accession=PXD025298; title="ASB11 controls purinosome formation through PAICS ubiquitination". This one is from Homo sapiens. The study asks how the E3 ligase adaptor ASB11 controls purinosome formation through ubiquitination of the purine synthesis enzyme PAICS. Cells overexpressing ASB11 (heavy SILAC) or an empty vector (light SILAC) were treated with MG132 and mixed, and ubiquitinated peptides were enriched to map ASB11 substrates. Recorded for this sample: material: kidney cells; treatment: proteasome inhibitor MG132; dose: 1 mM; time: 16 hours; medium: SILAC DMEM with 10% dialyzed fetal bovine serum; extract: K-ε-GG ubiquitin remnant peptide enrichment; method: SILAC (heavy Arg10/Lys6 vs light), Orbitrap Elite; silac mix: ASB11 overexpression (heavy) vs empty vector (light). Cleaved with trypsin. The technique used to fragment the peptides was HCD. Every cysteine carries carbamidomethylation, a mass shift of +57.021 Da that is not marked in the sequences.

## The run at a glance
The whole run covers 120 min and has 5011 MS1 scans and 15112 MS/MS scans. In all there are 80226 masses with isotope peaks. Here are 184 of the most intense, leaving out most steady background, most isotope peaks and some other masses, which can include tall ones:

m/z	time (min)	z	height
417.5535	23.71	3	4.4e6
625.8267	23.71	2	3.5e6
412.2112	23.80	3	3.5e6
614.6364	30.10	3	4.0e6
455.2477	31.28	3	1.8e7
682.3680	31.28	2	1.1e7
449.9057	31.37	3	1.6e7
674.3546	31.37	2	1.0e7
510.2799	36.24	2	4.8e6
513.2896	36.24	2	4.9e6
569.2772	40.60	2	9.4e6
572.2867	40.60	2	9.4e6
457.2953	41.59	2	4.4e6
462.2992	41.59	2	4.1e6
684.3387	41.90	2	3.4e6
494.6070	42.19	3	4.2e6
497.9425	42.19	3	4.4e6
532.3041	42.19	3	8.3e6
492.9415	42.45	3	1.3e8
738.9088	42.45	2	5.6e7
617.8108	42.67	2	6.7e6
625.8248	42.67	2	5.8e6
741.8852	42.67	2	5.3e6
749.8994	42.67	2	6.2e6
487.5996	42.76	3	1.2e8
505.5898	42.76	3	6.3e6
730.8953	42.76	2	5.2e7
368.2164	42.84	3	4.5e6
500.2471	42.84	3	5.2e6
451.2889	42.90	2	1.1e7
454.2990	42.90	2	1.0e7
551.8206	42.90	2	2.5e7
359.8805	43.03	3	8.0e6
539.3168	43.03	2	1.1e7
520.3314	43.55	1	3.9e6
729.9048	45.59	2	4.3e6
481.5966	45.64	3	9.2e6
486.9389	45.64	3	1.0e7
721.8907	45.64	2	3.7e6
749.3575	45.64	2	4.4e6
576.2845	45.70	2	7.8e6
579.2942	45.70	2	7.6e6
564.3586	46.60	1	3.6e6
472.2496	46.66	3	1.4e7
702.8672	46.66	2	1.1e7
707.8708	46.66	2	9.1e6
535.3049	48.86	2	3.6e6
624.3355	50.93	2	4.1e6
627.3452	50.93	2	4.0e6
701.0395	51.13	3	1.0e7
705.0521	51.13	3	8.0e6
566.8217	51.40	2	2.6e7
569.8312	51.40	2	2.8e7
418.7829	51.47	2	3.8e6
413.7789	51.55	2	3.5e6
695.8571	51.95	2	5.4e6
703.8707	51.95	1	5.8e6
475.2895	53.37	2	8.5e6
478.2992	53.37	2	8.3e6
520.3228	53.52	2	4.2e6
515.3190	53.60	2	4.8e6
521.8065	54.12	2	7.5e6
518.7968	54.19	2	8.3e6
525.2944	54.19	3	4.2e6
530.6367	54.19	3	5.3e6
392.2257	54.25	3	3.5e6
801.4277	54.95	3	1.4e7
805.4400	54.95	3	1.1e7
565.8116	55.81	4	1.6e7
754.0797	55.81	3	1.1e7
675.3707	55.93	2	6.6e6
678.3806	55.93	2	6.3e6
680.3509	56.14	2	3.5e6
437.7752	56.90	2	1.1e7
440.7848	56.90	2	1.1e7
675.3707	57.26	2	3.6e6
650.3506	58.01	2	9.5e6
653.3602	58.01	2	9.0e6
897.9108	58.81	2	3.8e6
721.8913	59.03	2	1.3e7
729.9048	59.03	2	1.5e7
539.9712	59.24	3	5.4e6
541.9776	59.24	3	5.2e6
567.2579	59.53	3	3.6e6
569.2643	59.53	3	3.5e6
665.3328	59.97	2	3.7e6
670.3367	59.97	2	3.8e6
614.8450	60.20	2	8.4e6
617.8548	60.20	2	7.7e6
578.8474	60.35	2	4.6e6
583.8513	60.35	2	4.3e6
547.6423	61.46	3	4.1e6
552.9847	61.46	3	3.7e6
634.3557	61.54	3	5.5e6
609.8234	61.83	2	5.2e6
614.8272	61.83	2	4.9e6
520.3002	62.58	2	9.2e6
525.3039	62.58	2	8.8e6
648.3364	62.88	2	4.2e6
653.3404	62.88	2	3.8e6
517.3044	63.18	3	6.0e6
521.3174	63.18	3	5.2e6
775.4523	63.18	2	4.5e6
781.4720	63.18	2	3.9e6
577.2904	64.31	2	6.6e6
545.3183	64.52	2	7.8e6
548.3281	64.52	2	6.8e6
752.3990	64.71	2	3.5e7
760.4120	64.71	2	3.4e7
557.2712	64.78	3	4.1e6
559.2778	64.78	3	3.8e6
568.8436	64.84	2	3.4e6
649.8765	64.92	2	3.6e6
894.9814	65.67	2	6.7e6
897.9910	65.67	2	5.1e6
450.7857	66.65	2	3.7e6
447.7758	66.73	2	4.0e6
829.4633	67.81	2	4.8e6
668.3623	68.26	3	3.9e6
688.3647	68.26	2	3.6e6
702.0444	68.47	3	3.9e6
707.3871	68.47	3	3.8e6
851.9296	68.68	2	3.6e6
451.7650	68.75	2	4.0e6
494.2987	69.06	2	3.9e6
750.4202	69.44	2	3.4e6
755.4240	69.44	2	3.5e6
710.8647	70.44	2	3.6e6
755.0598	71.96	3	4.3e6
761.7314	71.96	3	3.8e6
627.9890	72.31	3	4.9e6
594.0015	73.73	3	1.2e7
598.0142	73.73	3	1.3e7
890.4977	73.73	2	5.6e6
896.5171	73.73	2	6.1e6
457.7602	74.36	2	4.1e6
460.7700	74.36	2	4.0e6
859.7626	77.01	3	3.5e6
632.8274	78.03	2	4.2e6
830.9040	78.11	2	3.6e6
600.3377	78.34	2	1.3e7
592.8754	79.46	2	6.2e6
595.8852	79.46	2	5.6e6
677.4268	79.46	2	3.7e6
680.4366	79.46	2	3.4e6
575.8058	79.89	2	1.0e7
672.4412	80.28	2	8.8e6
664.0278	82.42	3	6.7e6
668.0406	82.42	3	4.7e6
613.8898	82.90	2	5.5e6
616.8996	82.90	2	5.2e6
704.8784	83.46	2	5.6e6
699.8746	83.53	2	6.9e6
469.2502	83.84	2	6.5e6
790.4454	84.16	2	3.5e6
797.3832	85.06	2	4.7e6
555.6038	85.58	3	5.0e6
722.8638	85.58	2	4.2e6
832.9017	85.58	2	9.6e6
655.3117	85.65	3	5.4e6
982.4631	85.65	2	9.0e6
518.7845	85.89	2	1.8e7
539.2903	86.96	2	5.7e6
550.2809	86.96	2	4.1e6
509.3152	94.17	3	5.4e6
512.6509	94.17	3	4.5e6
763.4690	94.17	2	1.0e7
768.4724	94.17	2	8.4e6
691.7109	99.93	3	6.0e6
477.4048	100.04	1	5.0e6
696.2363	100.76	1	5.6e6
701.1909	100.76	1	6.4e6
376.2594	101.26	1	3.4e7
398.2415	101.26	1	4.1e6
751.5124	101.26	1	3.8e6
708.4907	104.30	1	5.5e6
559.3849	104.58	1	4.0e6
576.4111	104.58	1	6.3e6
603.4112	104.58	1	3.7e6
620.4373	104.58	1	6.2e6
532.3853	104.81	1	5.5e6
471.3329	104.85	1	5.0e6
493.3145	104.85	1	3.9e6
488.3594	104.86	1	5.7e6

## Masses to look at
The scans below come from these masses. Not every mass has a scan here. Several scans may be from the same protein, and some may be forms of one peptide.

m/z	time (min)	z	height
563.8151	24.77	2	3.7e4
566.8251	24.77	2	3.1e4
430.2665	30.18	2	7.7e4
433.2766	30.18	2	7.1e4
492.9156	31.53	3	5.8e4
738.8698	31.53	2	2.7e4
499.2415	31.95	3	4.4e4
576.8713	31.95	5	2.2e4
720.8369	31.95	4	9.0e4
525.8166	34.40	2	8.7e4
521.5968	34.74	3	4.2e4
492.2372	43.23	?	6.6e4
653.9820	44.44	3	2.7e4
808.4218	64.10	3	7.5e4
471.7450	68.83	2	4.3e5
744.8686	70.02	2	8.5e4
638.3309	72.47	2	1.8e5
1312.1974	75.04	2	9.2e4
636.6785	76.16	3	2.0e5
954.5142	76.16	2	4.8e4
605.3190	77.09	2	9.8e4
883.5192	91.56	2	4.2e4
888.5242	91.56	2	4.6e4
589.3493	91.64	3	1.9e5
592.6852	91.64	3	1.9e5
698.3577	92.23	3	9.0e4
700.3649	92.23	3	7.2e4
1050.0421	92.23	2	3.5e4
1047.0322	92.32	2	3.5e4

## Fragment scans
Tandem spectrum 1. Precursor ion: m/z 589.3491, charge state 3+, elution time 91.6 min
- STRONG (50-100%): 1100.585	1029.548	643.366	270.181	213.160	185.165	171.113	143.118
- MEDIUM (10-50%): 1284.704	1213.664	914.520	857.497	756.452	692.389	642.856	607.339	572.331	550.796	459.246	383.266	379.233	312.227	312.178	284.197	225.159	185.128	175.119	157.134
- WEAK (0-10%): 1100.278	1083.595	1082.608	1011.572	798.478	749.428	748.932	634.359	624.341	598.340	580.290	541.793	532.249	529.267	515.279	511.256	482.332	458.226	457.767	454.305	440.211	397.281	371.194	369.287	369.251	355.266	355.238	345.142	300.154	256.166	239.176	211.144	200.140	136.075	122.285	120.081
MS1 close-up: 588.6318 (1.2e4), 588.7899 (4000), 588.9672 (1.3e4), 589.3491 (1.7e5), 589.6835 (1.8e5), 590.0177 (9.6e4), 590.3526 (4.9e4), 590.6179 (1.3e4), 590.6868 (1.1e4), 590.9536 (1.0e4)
Ions assigned: y1 175.119, y2 312.178, y3 459.246, y4 572.331, y5 643.366, y6 756.452, y7 857.497, y8 914.520, y8^2 457.767, y9 1029.548, y9^2 515.279, y10 1100.585, y10^2 550.796, y11 1213.664, y11^2 607.339, y12 1284.704, y12^2 642.856, y13^2 692.389, y14^2 748.932, b2 171.113, b3 270.181, b4 383.266, b5 482.332, y10-H2O^2 541.793, a2 143.118, a4 355.266, internal-AL-CO 157.134, internal-AL 185.128, internal-IV-CO 185.165, internal-IV 213.160, internal-ALA 256.166, internal-LVA 284.197, internal-LAD 300.154, internal-VLV 312.227, internal-ADGT 345.142, internal-VALA 355.238, internal-ALAD 371.194, internal-LVAL 397.281, F immonium 120.081, y14^2 iso1 749.428
Possible sequences:
- GIVLVALADGTLAIFHR - 99%

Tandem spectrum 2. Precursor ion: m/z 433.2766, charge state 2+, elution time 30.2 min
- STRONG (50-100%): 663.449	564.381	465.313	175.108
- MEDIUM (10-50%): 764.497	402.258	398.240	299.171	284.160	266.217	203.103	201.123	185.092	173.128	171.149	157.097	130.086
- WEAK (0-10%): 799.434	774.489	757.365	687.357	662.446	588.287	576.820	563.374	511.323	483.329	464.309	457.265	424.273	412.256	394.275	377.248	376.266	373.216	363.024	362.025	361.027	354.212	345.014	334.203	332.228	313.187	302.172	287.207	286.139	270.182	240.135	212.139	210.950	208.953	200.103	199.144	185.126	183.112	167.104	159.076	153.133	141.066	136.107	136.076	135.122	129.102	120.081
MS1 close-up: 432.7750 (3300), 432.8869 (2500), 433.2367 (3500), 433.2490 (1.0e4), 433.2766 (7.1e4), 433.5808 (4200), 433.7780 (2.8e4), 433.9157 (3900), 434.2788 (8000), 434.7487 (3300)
Ions assigned: y1 153.133, y2 266.217, y3 394.275, y4 465.313, y5 564.381, y6 663.449, y6^2 332.228, y7 764.497, b2 203.103, b3 302.172, y1-H2O 135.122, y1-NH3 136.107, y3-H2O 376.266, y3-NH3 377.248, b2-H2O 185.092, b3-H2O 284.160, a2 175.108, parent-H2O^2 424.273, internal-VV-CO 171.149, internal-TV-CO 173.128, internal-TV-H2O 183.112, internal-VV 199.144, internal-AQ 200.103, internal-TV 201.123, internal-VVA 270.182, internal-VAQ 299.171, internal-AQL 313.187, internal-VVAQ 398.240, internal-VAQL 412.256
Possible sequences:
- TTVVAQLK[+6.0201] - 99%

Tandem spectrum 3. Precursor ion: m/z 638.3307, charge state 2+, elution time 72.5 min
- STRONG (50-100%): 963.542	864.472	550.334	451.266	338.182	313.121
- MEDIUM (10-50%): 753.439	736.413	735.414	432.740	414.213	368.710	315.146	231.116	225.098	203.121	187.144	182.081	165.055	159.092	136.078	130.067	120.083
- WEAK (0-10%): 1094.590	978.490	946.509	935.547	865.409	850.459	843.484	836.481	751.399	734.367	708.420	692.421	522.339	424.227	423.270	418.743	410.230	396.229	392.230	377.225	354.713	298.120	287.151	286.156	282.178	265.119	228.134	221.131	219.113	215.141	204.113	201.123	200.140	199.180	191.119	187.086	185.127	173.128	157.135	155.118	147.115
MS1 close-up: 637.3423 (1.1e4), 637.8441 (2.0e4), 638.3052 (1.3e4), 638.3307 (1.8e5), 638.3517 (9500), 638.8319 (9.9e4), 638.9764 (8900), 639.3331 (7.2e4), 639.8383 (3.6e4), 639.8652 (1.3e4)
Ions assigned: y1 182.081, y2 313.121, b2 225.098, b3 338.182, b4 451.266, b5 550.334, b6 736.413, b6^2 368.710, b7 864.472, b7^2 432.740, b8 963.542, b9 1094.590, b7-NH3^2 424.227, b8-NH3 946.509, a4 423.270, a5 522.339, a6 708.420, a7 836.481, a8 935.547, internal-QV-CO 200.140, internal-VM-CO 203.121, internal-QV 228.134, internal-VM 231.116, internal-VW 286.156, internal-WQ-CO 287.151, internal-WQ 315.146, internal-VWQ 414.213, Y immonium 136.078, W immonium 159.092
Possible sequences:
- SHLIVWQVMY - 99%

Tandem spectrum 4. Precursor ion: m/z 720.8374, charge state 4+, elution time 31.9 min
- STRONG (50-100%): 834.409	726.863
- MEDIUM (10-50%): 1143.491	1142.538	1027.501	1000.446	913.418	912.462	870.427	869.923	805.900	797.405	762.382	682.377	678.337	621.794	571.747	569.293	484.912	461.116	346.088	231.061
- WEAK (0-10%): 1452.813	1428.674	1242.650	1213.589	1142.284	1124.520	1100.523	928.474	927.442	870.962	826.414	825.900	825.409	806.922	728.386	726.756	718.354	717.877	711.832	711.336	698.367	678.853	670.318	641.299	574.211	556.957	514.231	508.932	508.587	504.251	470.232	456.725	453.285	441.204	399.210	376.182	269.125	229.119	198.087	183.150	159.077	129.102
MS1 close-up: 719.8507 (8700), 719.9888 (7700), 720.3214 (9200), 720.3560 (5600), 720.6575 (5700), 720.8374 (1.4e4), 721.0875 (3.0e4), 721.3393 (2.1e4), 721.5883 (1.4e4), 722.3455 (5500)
Ions assigned: y3 376.182, y5 641.299, y8 913.418, y9 1000.446, y10^2 621.794, y11^2 678.337, y12^2 726.863, y12^3 484.912, y13^2 762.382, y13^3 508.587, y14^2 805.900, y15^2 834.409, y16^2 869.923, y17^2 927.442, b5 569.293, b6 682.377, b7 797.405, b7^2 399.210, b8^2 456.725, b9^2 514.231, b10^2 571.747, y1-H2O 129.102, y12-NH3^2 718.354, y15-H2O^2 825.409, y15-NH3^2 825.900, internal-SA 159.077, internal-LD 229.119, internal-DD 231.061, internal-DDD 346.088, internal-PEDV 441.204, internal-PLK[+114.0429] 453.285, internal-DDDD 461.116, y15-NH3^2 iso1 826.414, y16^2 iso1 870.427
Possible sequences:
- KPEDVLDDDDAGSAPLK[+114.0429]SSGQHQNDK - 99%

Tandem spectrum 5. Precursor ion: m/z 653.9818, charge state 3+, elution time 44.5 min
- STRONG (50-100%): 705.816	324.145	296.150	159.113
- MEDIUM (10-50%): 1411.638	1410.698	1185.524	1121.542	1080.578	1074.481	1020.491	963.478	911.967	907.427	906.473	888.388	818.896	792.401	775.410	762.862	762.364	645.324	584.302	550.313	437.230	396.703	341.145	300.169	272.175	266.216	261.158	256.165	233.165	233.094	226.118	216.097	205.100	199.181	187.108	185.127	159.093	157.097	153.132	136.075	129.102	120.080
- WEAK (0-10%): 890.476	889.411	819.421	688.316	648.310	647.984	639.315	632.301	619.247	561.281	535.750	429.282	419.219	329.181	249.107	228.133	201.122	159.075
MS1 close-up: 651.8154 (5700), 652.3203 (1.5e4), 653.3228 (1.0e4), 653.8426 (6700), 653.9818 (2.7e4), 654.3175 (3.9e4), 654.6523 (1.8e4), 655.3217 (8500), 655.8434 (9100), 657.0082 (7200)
Ions assigned: y1 185.127, y2 256.165, y5 584.302, y7 792.401, y7^2 396.703, y8 907.427, y9^2 535.750, y10 1185.524, y12^2 705.816, y13^2 762.364, y14^2 818.896, b2 324.145, b3 437.230, b4 550.313, y8-H2O 889.411, b3-H2O 419.219, a2 296.150, parent-H2O^3 647.984, parent-NH3^3 648.310, internal-PQ 226.118, internal-WI-CO 272.175, internal-WI 300.169, internal-PQD 341.145, Y immonium 136.075, W immonium 159.093, y13^2 iso1 762.862
Possible sequences:
- HWILPQDYDHAQAEAR[+10.0083] - 99%

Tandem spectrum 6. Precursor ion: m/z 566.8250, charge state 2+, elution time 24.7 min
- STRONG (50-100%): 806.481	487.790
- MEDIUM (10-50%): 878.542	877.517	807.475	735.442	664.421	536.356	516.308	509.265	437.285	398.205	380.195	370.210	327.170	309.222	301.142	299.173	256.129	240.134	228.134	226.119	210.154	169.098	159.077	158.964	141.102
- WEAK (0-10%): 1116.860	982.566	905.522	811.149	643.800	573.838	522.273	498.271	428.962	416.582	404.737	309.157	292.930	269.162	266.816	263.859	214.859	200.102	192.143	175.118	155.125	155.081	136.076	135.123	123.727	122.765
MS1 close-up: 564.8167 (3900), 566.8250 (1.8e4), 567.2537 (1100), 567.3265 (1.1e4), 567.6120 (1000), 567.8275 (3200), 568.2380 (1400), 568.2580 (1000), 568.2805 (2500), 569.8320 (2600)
Ions assigned: y2 210.154, y3 309.222, y4 437.285, y5 536.356, y6 664.421, y7 735.442, y8 806.481, y9 877.517, y10^2 487.790, y11^2 516.308, b2 159.077, b3 256.129, b4 327.170, b5 398.205, y1-H2O 135.123, y2-H2O 192.143, b4-H2O 309.157, b5-H2O 380.195, a3 228.134, a4 299.173, a5 370.210, internal-PA-CO 141.102, internal-GP 155.081, internal-PA 169.098, internal-AQ 200.102, internal-GPA 226.119, internal-PAA 240.134, y8 iso1 807.475
Possible sequences:
- TGPAAAQVQVGK[+6.0201] - 99%

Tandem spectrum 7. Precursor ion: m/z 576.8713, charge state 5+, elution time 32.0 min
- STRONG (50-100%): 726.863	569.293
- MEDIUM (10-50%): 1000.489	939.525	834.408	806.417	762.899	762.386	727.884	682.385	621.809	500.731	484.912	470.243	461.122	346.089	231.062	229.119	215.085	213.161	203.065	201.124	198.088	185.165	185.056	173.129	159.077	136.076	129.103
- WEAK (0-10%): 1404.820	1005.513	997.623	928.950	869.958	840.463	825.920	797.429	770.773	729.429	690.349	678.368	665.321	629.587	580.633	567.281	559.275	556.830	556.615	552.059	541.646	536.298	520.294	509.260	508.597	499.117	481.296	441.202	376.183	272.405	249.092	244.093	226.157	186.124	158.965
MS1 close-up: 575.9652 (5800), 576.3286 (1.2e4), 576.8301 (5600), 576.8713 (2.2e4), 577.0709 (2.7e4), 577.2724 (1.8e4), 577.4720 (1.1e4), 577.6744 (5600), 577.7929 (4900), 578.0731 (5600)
The same neutral mass as scan 4, in a different charge state and at about the same time. Shared peaks include scan 4's b6, y3, y10^2, y12^2, y12^3, y13^2, y13^3 and y15^2.
Ions assigned: y3 376.183, y9 1000.489, y9^2 500.731, y10^2 621.809, y11^2 678.368, y12^2 726.863, y12^3 484.912, y13^2 762.386, y13^3 508.597, y15^2 834.408, y15^3 556.615, y16^2 869.958, b2 226.157, b4 470.243, b5 569.293, b6 682.385, b7 797.429, y1-H2O 129.103, y15-NH3^2 825.920, internal-SA 159.077, internal-VL-CO 185.165, internal-LD-CO 201.124, internal-DD-CO 203.065, internal-VL 213.161, internal-LD 229.119, internal-DD 231.062, internal-DAG 244.093, internal-DDD 346.089, internal-PEDV 441.202, internal-DDDD 461.122, y13^2 iso1 762.899
Possible sequences:
- KPEDVLDDDDAGSAPLK[+114.0429]SSGQHQNDK - 80%
- KPEDVLDDDDAGSAPLKSSGQHQNDK[+114.0429] - 10%
Positional isomers that this scan does not fully resolve.

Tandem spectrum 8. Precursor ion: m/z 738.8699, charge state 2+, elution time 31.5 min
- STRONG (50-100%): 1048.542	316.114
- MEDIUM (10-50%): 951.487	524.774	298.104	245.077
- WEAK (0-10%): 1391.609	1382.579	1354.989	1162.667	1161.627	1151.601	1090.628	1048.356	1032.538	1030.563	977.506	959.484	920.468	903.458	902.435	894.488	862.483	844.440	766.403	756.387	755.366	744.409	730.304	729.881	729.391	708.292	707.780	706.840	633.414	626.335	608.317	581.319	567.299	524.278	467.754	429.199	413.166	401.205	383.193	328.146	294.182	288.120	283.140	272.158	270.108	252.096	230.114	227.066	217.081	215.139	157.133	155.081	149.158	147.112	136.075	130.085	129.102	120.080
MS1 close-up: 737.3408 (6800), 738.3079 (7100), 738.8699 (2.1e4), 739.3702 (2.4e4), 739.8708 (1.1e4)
Ions assigned: y1 147.112, y2 294.182, y4 524.278, y5 766.403, y7 951.487, y8 1048.542, y8^2 524.774, y9 1161.627, y9^2 581.319, b2 245.077, b3 316.114, b4 429.199, y1-H2O 129.102, y1-NH3 130.085, y10-NH3^2 608.317, b2-H2O 227.066, b3-H2O 298.104, a2 217.081, a3 288.120, a4 401.205, internal-PG 155.081, internal-PGQ 283.140, internal-PGQK[+114.0429]T 626.335, internal-PGQK[+114.0429]TE 755.366, F immonium 120.080
Possible sequences:
- EDALPGQK[+114.0429]TEFK - 99%

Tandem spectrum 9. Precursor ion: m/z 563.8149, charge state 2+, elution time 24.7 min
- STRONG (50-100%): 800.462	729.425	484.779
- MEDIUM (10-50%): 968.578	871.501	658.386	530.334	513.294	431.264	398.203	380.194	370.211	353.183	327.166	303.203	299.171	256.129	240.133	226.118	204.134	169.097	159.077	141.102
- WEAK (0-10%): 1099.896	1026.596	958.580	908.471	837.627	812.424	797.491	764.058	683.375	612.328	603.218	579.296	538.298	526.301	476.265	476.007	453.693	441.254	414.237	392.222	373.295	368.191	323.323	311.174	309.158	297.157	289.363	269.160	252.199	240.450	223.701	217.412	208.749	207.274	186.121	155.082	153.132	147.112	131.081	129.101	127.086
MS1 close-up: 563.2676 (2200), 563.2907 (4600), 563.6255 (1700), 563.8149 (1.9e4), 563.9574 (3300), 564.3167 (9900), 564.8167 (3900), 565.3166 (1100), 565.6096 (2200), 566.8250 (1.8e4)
Relative to scan 6, this peptide measures about 6.02 Da lighter. Shared peaks include scan 6's b2, b3, b4 and b5. Moved by the same mass: that scan's y2 to 204.134, y3 to 303.203, y4 to 431.264, y5 to 530.334, y6 to 658.386.
Ions assigned: y1 147.112, y2 204.134, y3 303.203, y4 431.264, y5 530.334, y6 658.386, y7 729.425, y8 800.462, y9 871.501, y10^2 484.779, y11^2 513.294, b2 159.077, b3 256.129, b4 327.166, b5 398.203, y1-H2O 129.101, y2-H2O 186.121, y4-NH3 414.237, y8-NH3^2 392.222, y10-NH3^2 476.265, b4-H2O 309.158, b5-H2O 380.194, b7-H2O 579.296, a2 131.081, a4 299.171, a5 370.211, internal-GP-CO 127.086, internal-PA-CO 141.102, internal-GP 155.082, internal-PA 169.097, internal-GPA 226.118, internal-PAA 240.133, internal-GPAA 297.157, internal-PAAA 311.174, internal-PAAAQV 538.298
Possible sequences:
- TGPAAAQVQVGK - 99%

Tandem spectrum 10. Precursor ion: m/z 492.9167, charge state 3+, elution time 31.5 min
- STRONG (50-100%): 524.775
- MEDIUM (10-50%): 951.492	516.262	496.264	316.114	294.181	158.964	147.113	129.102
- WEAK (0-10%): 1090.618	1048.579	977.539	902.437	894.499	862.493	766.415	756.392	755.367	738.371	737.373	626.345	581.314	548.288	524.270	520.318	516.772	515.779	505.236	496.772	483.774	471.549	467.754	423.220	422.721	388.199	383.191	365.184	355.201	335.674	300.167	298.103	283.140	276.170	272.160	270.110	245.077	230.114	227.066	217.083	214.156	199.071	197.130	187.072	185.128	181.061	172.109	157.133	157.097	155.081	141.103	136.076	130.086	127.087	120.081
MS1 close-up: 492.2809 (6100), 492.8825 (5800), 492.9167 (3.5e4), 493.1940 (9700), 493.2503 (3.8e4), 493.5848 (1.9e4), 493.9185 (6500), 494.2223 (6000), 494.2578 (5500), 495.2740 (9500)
The same neutral mass as scan 8, in a different charge state and at about the same time. Recurring here: scan 8's b3, y1, y2, y4, y5, y7, y8^2 and y9^2.
Ions assigned: y1 147.113, y2 294.181, y3 423.220, y4 524.270, y5 766.415, y7 951.492, y8^2 524.775, y9^2 581.314, b2 245.077, b3 316.114, y1-H2O 129.102, y1-NH3 130.086, y2-H2O 276.170, y8-H2O^2 515.779, y8-NH3^2 516.262, b2-H2O 227.066, b3-H2O 298.103, a2 217.083, internal-PG-CO 127.087, internal-PG 155.081, internal-AL-CO 157.133, internal-AL 185.128, internal-DA 187.072, internal-PGQ 283.140, internal-PGQK[+114.0429]TE 755.367, F immonium 120.081, y8-NH3^2 iso1 516.772
Possible sequences:
- EDALPGQK[+114.0429]TEFK - 99%

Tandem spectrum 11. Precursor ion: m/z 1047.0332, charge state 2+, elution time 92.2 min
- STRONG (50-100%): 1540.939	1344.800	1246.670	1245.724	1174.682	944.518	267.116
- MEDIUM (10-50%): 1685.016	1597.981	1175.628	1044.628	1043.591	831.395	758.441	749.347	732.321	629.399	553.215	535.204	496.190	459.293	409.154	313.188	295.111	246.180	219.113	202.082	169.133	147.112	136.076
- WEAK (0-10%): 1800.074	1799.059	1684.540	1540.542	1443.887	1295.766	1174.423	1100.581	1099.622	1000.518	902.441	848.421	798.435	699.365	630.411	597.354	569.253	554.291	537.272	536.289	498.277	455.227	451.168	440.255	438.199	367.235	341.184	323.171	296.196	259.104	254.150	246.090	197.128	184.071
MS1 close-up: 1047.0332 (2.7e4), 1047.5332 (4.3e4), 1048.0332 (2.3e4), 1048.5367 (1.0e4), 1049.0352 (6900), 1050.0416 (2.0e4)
Ions assigned: y1 147.112, y2 246.180, y4 459.293, y6 629.399, y7 758.441, y8 944.518, y9 1043.591, b2 295.111, b3 409.154, b4 496.190, b5 553.215, b7 749.347, b5-H2O 535.204, b7-NH3 732.321, a2 267.116, internal-GPV 254.150, internal-NSG 259.104, internal-PVV 296.196, internal-NVV 313.188, internal-SGPV 341.184, internal-PVVA 367.235, internal-PVVAM 498.277, Y immonium 136.076, y6 iso1 630.411
Possible sequences:
- YMNSGPVVAMVWEGLNVVK - 99%

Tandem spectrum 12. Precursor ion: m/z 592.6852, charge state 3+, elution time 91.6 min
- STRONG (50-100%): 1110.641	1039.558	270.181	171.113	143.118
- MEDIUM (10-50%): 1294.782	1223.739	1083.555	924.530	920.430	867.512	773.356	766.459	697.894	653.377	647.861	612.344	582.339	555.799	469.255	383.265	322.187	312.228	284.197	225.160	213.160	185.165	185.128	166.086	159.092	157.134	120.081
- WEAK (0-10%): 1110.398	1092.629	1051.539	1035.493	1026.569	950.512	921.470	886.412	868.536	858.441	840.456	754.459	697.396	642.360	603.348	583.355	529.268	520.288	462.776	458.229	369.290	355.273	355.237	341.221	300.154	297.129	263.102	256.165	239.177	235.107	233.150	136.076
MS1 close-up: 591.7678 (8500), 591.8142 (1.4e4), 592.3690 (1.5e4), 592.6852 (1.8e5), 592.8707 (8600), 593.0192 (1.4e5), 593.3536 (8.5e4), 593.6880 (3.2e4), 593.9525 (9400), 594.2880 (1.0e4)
Relative to scan 1, this peptide measures about 10.01 Da heavier. The peaks in common include scan 1's b2, b3 and b4. Shifted by that mass: that scan's y1 to 185.128, y2 to 322.187, y3 to 469.255, y4 to 582.339, y5 to 653.377.
Ions assigned: y1 185.128, y2 322.187, y3 469.255, y4 582.339, y5 653.377, y6 766.459, y7 867.512, y8 924.530, y9 1039.558, y9^2 520.288, y10^2 555.799, y11^2 612.344, y12^2 647.861, y13^2 697.396, b2 171.113, b3 270.181, b4 383.265, a2 143.118, a4 355.273, internal-IV-CO 185.165, internal-IV 213.160, internal-ALA 256.165, internal-LVA 284.197, internal-LAD 300.154, internal-VLV 312.228, internal-VALA 355.237, F immonium 120.081, y13^2 iso1 697.894
Possible sequences:
- GIVLVALADGTLAIFHR[+10.0083] - 99%

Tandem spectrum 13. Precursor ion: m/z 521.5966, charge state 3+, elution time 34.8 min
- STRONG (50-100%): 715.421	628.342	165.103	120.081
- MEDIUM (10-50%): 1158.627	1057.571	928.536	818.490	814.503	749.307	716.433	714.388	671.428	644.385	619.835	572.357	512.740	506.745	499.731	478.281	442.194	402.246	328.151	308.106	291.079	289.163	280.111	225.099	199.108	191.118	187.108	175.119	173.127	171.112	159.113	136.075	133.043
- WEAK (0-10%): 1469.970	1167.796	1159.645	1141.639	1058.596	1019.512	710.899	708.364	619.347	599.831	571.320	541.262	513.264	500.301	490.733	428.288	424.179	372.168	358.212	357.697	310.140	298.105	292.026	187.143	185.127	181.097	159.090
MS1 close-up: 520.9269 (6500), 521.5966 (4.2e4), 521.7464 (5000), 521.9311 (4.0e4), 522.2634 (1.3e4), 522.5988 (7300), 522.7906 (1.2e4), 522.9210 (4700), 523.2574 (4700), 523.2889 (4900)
Ions assigned: y1 175.119, y2 289.163, y3 402.246, y4 644.385, y5 715.421, y5^2 358.212, y6 814.503, y7 928.536, y8 1057.571, y9 1158.627, y10^2 628.342, y11^2 708.364, b2 308.106, y10-NH3^2 619.835, a2 280.111, internal-VA 171.112, internal-PT-H2O 181.097, internal-PT 199.108, internal-PTE-H2O 310.140, internal-PTE 328.151, internal-PTEN 442.194, internal-PTENV 541.262, F immonium 120.081, C(cam) immonium 133.043, y5 iso1 716.433, y9 iso1 1159.645
Possible sequences:
- FCPTENVAK[+114.0429]INR - 99%

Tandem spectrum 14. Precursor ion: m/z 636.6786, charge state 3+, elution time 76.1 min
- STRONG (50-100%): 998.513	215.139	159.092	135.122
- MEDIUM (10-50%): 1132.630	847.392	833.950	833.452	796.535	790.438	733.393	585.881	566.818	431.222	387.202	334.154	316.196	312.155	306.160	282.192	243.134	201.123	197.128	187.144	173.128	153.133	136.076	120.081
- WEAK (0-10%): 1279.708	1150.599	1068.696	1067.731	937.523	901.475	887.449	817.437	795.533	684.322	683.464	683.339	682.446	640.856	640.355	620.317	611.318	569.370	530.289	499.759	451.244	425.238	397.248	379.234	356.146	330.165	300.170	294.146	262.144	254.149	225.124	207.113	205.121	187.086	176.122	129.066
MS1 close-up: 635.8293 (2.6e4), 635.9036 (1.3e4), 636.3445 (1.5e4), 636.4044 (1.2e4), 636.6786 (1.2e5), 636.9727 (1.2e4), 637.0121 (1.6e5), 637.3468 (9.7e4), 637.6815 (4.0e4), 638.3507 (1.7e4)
Ions assigned: y1 153.133, y2 316.196, y3 431.222, y4 530.289, y7 901.475, y8 998.513, y8^2 499.759, y9 1132.630, y9^2 566.818, y10 1279.708, y10^2 640.355, y11^2 733.393, y13^2 833.452, b2 243.134, b3 330.165, y1-H2O 135.122, y3-H2O^2 207.113, b2-H2O 225.124, b3-H2O 312.155, b4-H2O 425.238, b5-H2O 611.318, a2 215.139, internal-IS-CO 173.128, internal-IS 201.123, internal-FK[+6.0201] 282.192, internal-LW 300.170, internal-WF-CO 306.160, internal-WF 334.154, internal-PEE 356.146, internal-SLW 387.202, F immonium 120.081, Y immonium 136.076, W immonium 159.092, y10^2 iso1 640.856, y13^2 iso1 833.950
Possible sequences:
- EISLWFK[+6.0201]PEELVDYK[+6.0201] - 99%

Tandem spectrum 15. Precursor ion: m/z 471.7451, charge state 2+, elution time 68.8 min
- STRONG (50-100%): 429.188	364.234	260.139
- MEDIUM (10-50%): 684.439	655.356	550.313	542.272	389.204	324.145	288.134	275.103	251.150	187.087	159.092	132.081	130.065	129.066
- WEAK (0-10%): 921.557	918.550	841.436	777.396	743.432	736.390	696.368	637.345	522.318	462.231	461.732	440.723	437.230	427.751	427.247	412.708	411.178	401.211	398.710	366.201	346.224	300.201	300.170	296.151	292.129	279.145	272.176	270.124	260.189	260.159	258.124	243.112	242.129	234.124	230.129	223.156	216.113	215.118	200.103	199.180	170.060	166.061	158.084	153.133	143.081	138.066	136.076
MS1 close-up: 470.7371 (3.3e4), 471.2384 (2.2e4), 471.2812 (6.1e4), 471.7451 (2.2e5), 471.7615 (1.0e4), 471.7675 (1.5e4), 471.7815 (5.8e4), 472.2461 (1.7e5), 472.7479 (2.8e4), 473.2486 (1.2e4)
Ions assigned: y2 292.129, y3 429.188, y4 542.272, y5 655.356, y6 841.436, b2 288.134, y3-H2O 411.178, y5-H2O 637.345, b2-H2O 270.124, a2 260.139, internal-IH-CO 223.156, internal-IH 251.150, internal-WL-CO 272.176, internal-HW-CO 296.151, internal-WL 300.170, internal-HW 324.145, internal-LIH 364.234, internal-IHW 437.230, internal-WLIH 550.313, W immonium 159.092
Possible sequences:
- TWLIHWS - 99%

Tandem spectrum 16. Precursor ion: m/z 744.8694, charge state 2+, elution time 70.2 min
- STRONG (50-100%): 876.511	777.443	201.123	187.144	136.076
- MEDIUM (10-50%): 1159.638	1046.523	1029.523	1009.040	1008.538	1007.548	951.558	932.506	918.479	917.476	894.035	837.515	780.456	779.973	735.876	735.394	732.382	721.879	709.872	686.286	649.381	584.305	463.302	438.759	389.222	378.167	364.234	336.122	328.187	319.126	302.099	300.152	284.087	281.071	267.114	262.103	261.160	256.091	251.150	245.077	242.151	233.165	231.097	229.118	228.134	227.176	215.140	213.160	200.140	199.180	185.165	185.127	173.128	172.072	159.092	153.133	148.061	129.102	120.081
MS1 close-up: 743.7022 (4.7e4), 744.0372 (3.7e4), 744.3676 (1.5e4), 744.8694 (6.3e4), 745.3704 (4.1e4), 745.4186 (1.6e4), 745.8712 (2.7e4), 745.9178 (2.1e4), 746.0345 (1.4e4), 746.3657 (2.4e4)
Ions assigned: y1 148.061, y2 262.103, y3 319.126, b2 251.150, b3 364.234, b4 463.302, b5 649.381, b6 777.443, b6^2 389.222, b7 876.511, b7^2 438.759, b8 1007.548, y2-NH3 245.077, y3-NH3 302.099, Y immonium 136.076, W immonium 159.092, b8 iso1 1008.538
Possible sequences:
- HLIVWQVMYGNE - 99%

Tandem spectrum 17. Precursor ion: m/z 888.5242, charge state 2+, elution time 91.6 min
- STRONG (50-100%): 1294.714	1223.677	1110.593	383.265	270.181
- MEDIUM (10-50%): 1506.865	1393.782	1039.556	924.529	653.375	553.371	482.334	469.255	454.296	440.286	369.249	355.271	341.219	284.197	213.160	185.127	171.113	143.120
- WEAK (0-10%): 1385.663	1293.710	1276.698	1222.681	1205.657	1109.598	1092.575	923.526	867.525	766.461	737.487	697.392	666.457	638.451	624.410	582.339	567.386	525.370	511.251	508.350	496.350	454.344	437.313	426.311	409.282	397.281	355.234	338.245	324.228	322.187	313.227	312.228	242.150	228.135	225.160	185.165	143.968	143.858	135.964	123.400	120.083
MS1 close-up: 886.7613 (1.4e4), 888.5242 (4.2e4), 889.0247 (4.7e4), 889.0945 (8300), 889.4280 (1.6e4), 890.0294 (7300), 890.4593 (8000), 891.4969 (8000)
Same neutral mass as scan 12, in a different charge state and at about the same time. Recurring here: scan 12's y2, y3, y4, y5, y6, y8, y9 and y13^2.
Ions assigned: y1 185.127, y2 322.187, y3 469.255, y4 582.339, y5 653.375, y6 766.461, y8 924.529, y9 1039.556, y10 1110.593, y11 1223.677, y12 1294.714, y13 1393.782, y13^2 697.392, y14 1506.865, b2 171.113, b3 270.181, b4 383.265, b5 482.334, b6 553.371, b7 666.457, b8 737.487, y10-H2O 1092.575, y11-H2O 1205.657, y12-H2O 1276.698, a2 143.120, a4 355.271, a5 454.344, a6 525.370, a7 638.451, internal-IV-CO 185.165, internal-IV 213.160, internal-LVA 284.197, internal-VLV 312.228, internal-VALA 355.234, internal-LVAL 397.281, F immonium 120.083, internal-VLV iso1 313.227
Possible sequences:
- GIVLVALADGTLAIFHR[+10.0083] - 99%

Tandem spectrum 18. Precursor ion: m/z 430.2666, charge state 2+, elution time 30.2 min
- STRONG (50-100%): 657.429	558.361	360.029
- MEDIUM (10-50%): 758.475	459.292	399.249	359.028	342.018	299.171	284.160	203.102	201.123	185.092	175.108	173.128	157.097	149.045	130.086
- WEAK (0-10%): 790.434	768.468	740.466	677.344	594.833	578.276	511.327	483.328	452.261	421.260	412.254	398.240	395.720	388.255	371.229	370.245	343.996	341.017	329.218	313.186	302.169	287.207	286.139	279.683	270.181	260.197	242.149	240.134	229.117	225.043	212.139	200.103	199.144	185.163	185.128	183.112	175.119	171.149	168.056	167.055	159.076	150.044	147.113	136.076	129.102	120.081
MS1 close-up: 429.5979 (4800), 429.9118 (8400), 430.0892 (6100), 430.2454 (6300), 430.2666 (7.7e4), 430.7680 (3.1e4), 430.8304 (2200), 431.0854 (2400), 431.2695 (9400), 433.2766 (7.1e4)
Against scan 2, the neutral mass is about 6.02 Da lighter. The peaks in common include scan 2's b2 and b3. Shifted by that mass: scan 2's y1 to 147.113, y2 to 260.197, y3 to 388.255, y4 to 459.292, y5 to 558.361.
Ions assigned: y1 147.113, y2 260.197, y3 388.255, y4 459.292, y5 558.361, y5^2 279.683, y6 657.429, y6^2 329.218, y7 758.475, b2 203.102, b3 302.169, y1-H2O 129.102, y1-NH3 130.086, y3-H2O 370.245, y3-NH3 371.229, y7-H2O 740.466, b2-H2O 185.092, b3-H2O 284.160, a2 175.108, parent-H2O^2 421.260, internal-VV-CO 171.149, internal-TV-CO 173.128, internal-TV-H2O 183.112, internal-VV 199.144, internal-AQ 200.103, internal-TV 201.123, internal-QL 242.149, internal-VVA 270.181, internal-VAQ 299.171, internal-AQL 313.186, internal-VVAQ 398.240, internal-VAQL 412.254
Possible sequences:
- TTVVAQLK - 99%

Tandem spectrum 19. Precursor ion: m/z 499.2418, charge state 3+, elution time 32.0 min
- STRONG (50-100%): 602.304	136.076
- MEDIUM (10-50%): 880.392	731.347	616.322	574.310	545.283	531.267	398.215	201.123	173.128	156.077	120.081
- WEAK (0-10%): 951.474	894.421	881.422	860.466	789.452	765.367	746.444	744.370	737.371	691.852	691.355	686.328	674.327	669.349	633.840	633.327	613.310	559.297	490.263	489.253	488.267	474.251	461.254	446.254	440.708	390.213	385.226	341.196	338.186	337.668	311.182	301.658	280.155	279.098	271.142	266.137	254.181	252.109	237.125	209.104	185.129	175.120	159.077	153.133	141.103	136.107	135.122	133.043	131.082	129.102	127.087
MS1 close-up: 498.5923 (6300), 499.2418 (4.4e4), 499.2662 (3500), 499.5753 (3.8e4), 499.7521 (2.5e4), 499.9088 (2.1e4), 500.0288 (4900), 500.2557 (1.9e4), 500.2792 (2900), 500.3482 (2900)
Ions assigned: y1 156.077, y2 398.215, y3 545.283, y4 616.322, y5 731.347, b3 311.182, b5 531.267, b5^2 266.137, b6 602.304, b6^2 301.658, b7 765.367, b8 880.392, a6 574.310, a7 737.371, internal-YD 279.098, internal-FK[+114.0429] 390.213, internal-AFK[+114.0429] 461.254, F immonium 120.081, Y immonium 136.076
Possible sequences:
- RPGYGAYDAFK[+114.0429]H - 99%

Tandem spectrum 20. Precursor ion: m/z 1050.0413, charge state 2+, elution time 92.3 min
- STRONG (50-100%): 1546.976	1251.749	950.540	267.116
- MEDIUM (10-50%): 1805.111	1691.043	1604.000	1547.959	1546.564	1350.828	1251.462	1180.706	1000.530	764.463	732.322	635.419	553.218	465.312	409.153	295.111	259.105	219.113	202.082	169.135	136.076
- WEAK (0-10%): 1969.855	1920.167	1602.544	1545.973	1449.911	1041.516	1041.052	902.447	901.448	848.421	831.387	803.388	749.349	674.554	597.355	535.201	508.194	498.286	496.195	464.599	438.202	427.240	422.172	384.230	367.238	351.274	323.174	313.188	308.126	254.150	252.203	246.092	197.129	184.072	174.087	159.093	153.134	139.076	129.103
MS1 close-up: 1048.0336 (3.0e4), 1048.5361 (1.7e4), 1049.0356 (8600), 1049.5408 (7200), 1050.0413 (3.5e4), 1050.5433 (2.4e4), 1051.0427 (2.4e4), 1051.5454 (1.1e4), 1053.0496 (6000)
Against scan 11, the neutral mass is about 6.02 Da heavier. The peaks in common include that scan's b2, b3, b4, b5 and b7. Moved by the same mass: that scan's y1 to 153.134, y2 to 252.203, y4 to 465.312, y6 to 635.419, y7 to 764.463.
Ions assigned: y1 153.134, y2 252.203, y3 351.274, y4 465.312, y6 635.419, y7 764.463, y8 950.540, b2 295.111, b3 409.153, b4 496.195, b5 553.218, b7 749.349, b8 848.421, b5-H2O 535.201, b7-NH3 732.322, b8-NH3 831.387, b9-H2O 901.448, b9-NH3 902.447, a2 267.116, parent-H2O^2 1041.052, parent-NH3^2 1041.516, internal-GPV 254.150, internal-NSG 259.105, internal-NVV 313.188, internal-PVVA 367.238, internal-GLNV 384.230, Y immonium 136.076, W immonium 159.093
Possible sequences:
- YMNSGPVVAMVWEGLNVVK[+6.0201] - 99%

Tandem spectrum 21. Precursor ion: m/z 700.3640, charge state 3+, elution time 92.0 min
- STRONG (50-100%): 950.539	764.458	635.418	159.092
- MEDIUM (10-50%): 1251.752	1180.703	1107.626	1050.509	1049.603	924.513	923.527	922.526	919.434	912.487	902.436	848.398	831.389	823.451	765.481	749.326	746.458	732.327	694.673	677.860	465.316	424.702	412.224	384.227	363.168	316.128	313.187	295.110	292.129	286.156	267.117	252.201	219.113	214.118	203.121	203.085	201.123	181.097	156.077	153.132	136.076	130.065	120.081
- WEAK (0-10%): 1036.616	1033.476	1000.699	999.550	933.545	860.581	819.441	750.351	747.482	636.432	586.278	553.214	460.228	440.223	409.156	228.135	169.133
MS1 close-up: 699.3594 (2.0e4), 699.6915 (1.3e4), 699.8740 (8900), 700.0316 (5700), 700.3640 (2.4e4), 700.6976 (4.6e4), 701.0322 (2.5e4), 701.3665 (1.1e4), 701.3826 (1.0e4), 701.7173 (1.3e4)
The same neutral mass as scan 20, in a different charge state and at about the same time. Recurring here: that scan's b3, b5, y1, y2, y4, y6, y7 and y8.
Ions assigned: y1 153.132, y2 252.201, y4 465.316, y6 635.418, y7 764.458, y8 950.539, y9 1049.603, b2 295.110, b3 409.156, b5 553.214, b7 749.326, b8 848.398, b9 919.434, y7-H2O 746.458, a2 267.117, parent-NH3^3 694.673, internal-AM 203.085, internal-NV 214.118, internal-LN 228.135, internal-VW 286.156, internal-NVV 313.187, internal-WE 316.128, internal-GLNV 384.227, Y immonium 136.076, W immonium 159.092
Possible sequences:
- YMNSGPVVAMVWEGLNVVK[+6.0201] - 99%

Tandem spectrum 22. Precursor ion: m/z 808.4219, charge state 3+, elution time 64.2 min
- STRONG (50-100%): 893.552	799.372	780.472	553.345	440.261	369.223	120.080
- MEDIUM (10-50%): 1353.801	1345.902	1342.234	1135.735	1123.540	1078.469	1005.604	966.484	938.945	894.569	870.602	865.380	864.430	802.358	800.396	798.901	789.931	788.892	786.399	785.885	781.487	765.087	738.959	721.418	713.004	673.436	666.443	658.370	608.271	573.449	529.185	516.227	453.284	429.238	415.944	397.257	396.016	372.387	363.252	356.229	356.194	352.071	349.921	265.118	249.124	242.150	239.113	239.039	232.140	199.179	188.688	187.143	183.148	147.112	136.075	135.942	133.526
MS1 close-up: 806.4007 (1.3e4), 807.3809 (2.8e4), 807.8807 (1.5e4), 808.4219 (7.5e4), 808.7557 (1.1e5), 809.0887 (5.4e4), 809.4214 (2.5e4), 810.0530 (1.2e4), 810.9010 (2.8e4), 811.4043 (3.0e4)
Ions assigned: y3 369.223, y4 440.261, y5 553.345, y6 666.443, y7 780.472, y8 893.552, y9 1135.735, y11^2 673.436, y12^2 738.959, b3 242.150, b4 356.194, b5 516.227, b10 1078.469, internal-PIK[+114.0429] 453.284, y7 iso1 781.487, y8 iso1 894.569
Possible sequences:
- AGLNCSTENMPIK[+114.0429]INLIAPPR - 99%

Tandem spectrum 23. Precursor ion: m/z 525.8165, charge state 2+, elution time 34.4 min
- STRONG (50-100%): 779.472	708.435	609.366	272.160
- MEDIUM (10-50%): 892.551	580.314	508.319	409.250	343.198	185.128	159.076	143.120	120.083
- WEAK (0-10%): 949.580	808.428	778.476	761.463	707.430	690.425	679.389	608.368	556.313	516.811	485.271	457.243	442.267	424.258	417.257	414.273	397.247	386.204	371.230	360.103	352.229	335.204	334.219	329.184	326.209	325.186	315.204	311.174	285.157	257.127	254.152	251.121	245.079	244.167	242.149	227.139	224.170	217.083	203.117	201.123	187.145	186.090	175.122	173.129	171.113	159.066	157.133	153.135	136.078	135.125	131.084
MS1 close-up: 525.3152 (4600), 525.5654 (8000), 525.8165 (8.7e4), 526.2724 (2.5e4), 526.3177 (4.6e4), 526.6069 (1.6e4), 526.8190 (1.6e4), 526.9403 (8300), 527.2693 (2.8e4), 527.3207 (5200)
Ions assigned: y1 153.135, y2 224.170, y3 352.229, y4 409.250, y5 508.319, y6 609.366, y7 708.435, y8 779.472, y9 892.551, y10 949.580, b2 159.076, b3 272.160, b4 343.198, b5 442.267, y1-H2O 135.125, y3-H2O 334.219, y3-NH3 335.204, y7-H2O 690.425, y8-H2O 761.463, b3-H2O 254.152, b4-H2O 325.186, b5-H2O 424.258, a2 131.084, a3 244.167, a4 315.204, a5 414.273, parent-H2O^2 516.811, internal-GL-CO 143.120, internal-LA-CO 157.133, internal-GL 171.113, internal-VT-CO 173.129, internal-LA 185.128, internal-GQ 186.090, internal-VT 201.123, internal-GLA 242.149, internal-GQA 257.127, internal-VGQ 285.157, internal-AVTV 371.230, internal-TVGQ 386.204
Possible sequences:
- TGLAVTVGQAK[+6.0201] - 99%

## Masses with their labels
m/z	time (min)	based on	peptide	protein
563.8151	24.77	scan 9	TGPAAAQVQVGK	TCOF1
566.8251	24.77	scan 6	TGPAAAQVQVGK[+6.0201]	TCOF1
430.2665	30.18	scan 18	TTVVAQLK	EIF3E
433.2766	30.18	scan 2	TTVVAQLK[+6.0201]	EIF3E
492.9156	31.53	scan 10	EDALPGQK[+114.0429]TEFK	BSG
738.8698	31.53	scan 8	EDALPGQK[+114.0429]TEFK	BSG
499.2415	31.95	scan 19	RPGYGAYDAFK[+114.0429]H	EIF2S1
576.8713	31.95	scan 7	KPEDVLDDDDAGSAPLK[+114.0429]SSGQHQNDK (site uncertain)	BSG
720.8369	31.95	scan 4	KPEDVLDDDDAGSAPLK[+114.0429]SSGQHQNDK	BSG
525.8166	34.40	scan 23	TGLAVTVGQAK[+6.0201]	TCOF1
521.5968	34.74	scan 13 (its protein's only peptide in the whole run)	FCPTENVAK[+114.0429]INR	PMPCA (rests on one peptide)
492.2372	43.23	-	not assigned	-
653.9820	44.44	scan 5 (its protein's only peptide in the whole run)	HWILPQDYDHAQAEAR[+10.0083]	RCN1 (rests on one peptide)
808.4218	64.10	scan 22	AGLNCSTENMPIK[+114.0429]INLIAPPR	EIF2S1
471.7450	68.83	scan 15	TWLIHWS	EIF3E
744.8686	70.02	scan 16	HLIVWQVMYGNE	SPAG9
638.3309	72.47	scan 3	SHLIVWQVMY	SPAG9
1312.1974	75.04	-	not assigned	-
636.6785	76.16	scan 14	EISLWFK[+6.0201]PEELVDYK[+6.0201]	NME2
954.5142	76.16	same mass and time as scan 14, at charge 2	EISLWFK[+6.0201]PEELVDYK[+6.0201]	NME2
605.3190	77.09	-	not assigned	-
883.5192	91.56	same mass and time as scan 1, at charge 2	GIVLVALADGTLAIFHR	SPAG9
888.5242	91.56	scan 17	GIVLVALADGTLAIFHR[+10.0083]	SPAG9
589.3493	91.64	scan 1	GIVLVALADGTLAIFHR	SPAG9
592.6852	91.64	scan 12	GIVLVALADGTLAIFHR[+10.0083]	SPAG9
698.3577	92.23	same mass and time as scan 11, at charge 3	YMNSGPVVAMVWEGLNVVK	NME2 (or a close relative)
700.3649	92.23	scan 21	YMNSGPVVAMVWEGLNVVK[+6.0201]	NME2 (or a close relative)
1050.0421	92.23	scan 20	YMNSGPVVAMVWEGLNVVK[+6.0201]	NME2 (or a close relative)
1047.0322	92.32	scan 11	YMNSGPVVAMVWEGLNVVK	NME2 (or a close relative)

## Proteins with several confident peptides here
- Scans 1, 3, 12, 16 and 17: 3 peptides of C-Jun-amino-terminal kinase-interacting protein 4 (SPAG9, O60271). These scans cover residues 1011-1027 and 1309-1321 of its 1321 residues.
- Scans 2, 15 and 18: 2 peptides of Eukaryotic translation initiation factor 3 subunit E (EIF3E, P60228). These scans cover residues 75-82 and 212-218 of its 445 residues.
- Scans 4, 7, 8 and 10: 2 peptides of Basigin (BSG, P35613). These scans cover residues 180-191 and 350-375 of its 385 residues.
- Scans 6, 9 and 23: 2 peptides of Treacle protein (TCOF1, Q13428). These scans cover residues 459-470 and 706-716 of its 1488 residues.
- Scans 11, 14, 20 and 21: 2 peptides of Nucleoside diphosphate kinase B (NME2, P22392). These scans cover residues 67-85 and 129-143 of its 152 residues. 1 of the peptides could also come from a close relative.
- Scans 19 and 22: 2 peptides of Eukaryotic translation initiation factor 2 subunit 1 (EIF2S1, P05198). These scans cover residues 144-155 and 214-234 of its 315 residues.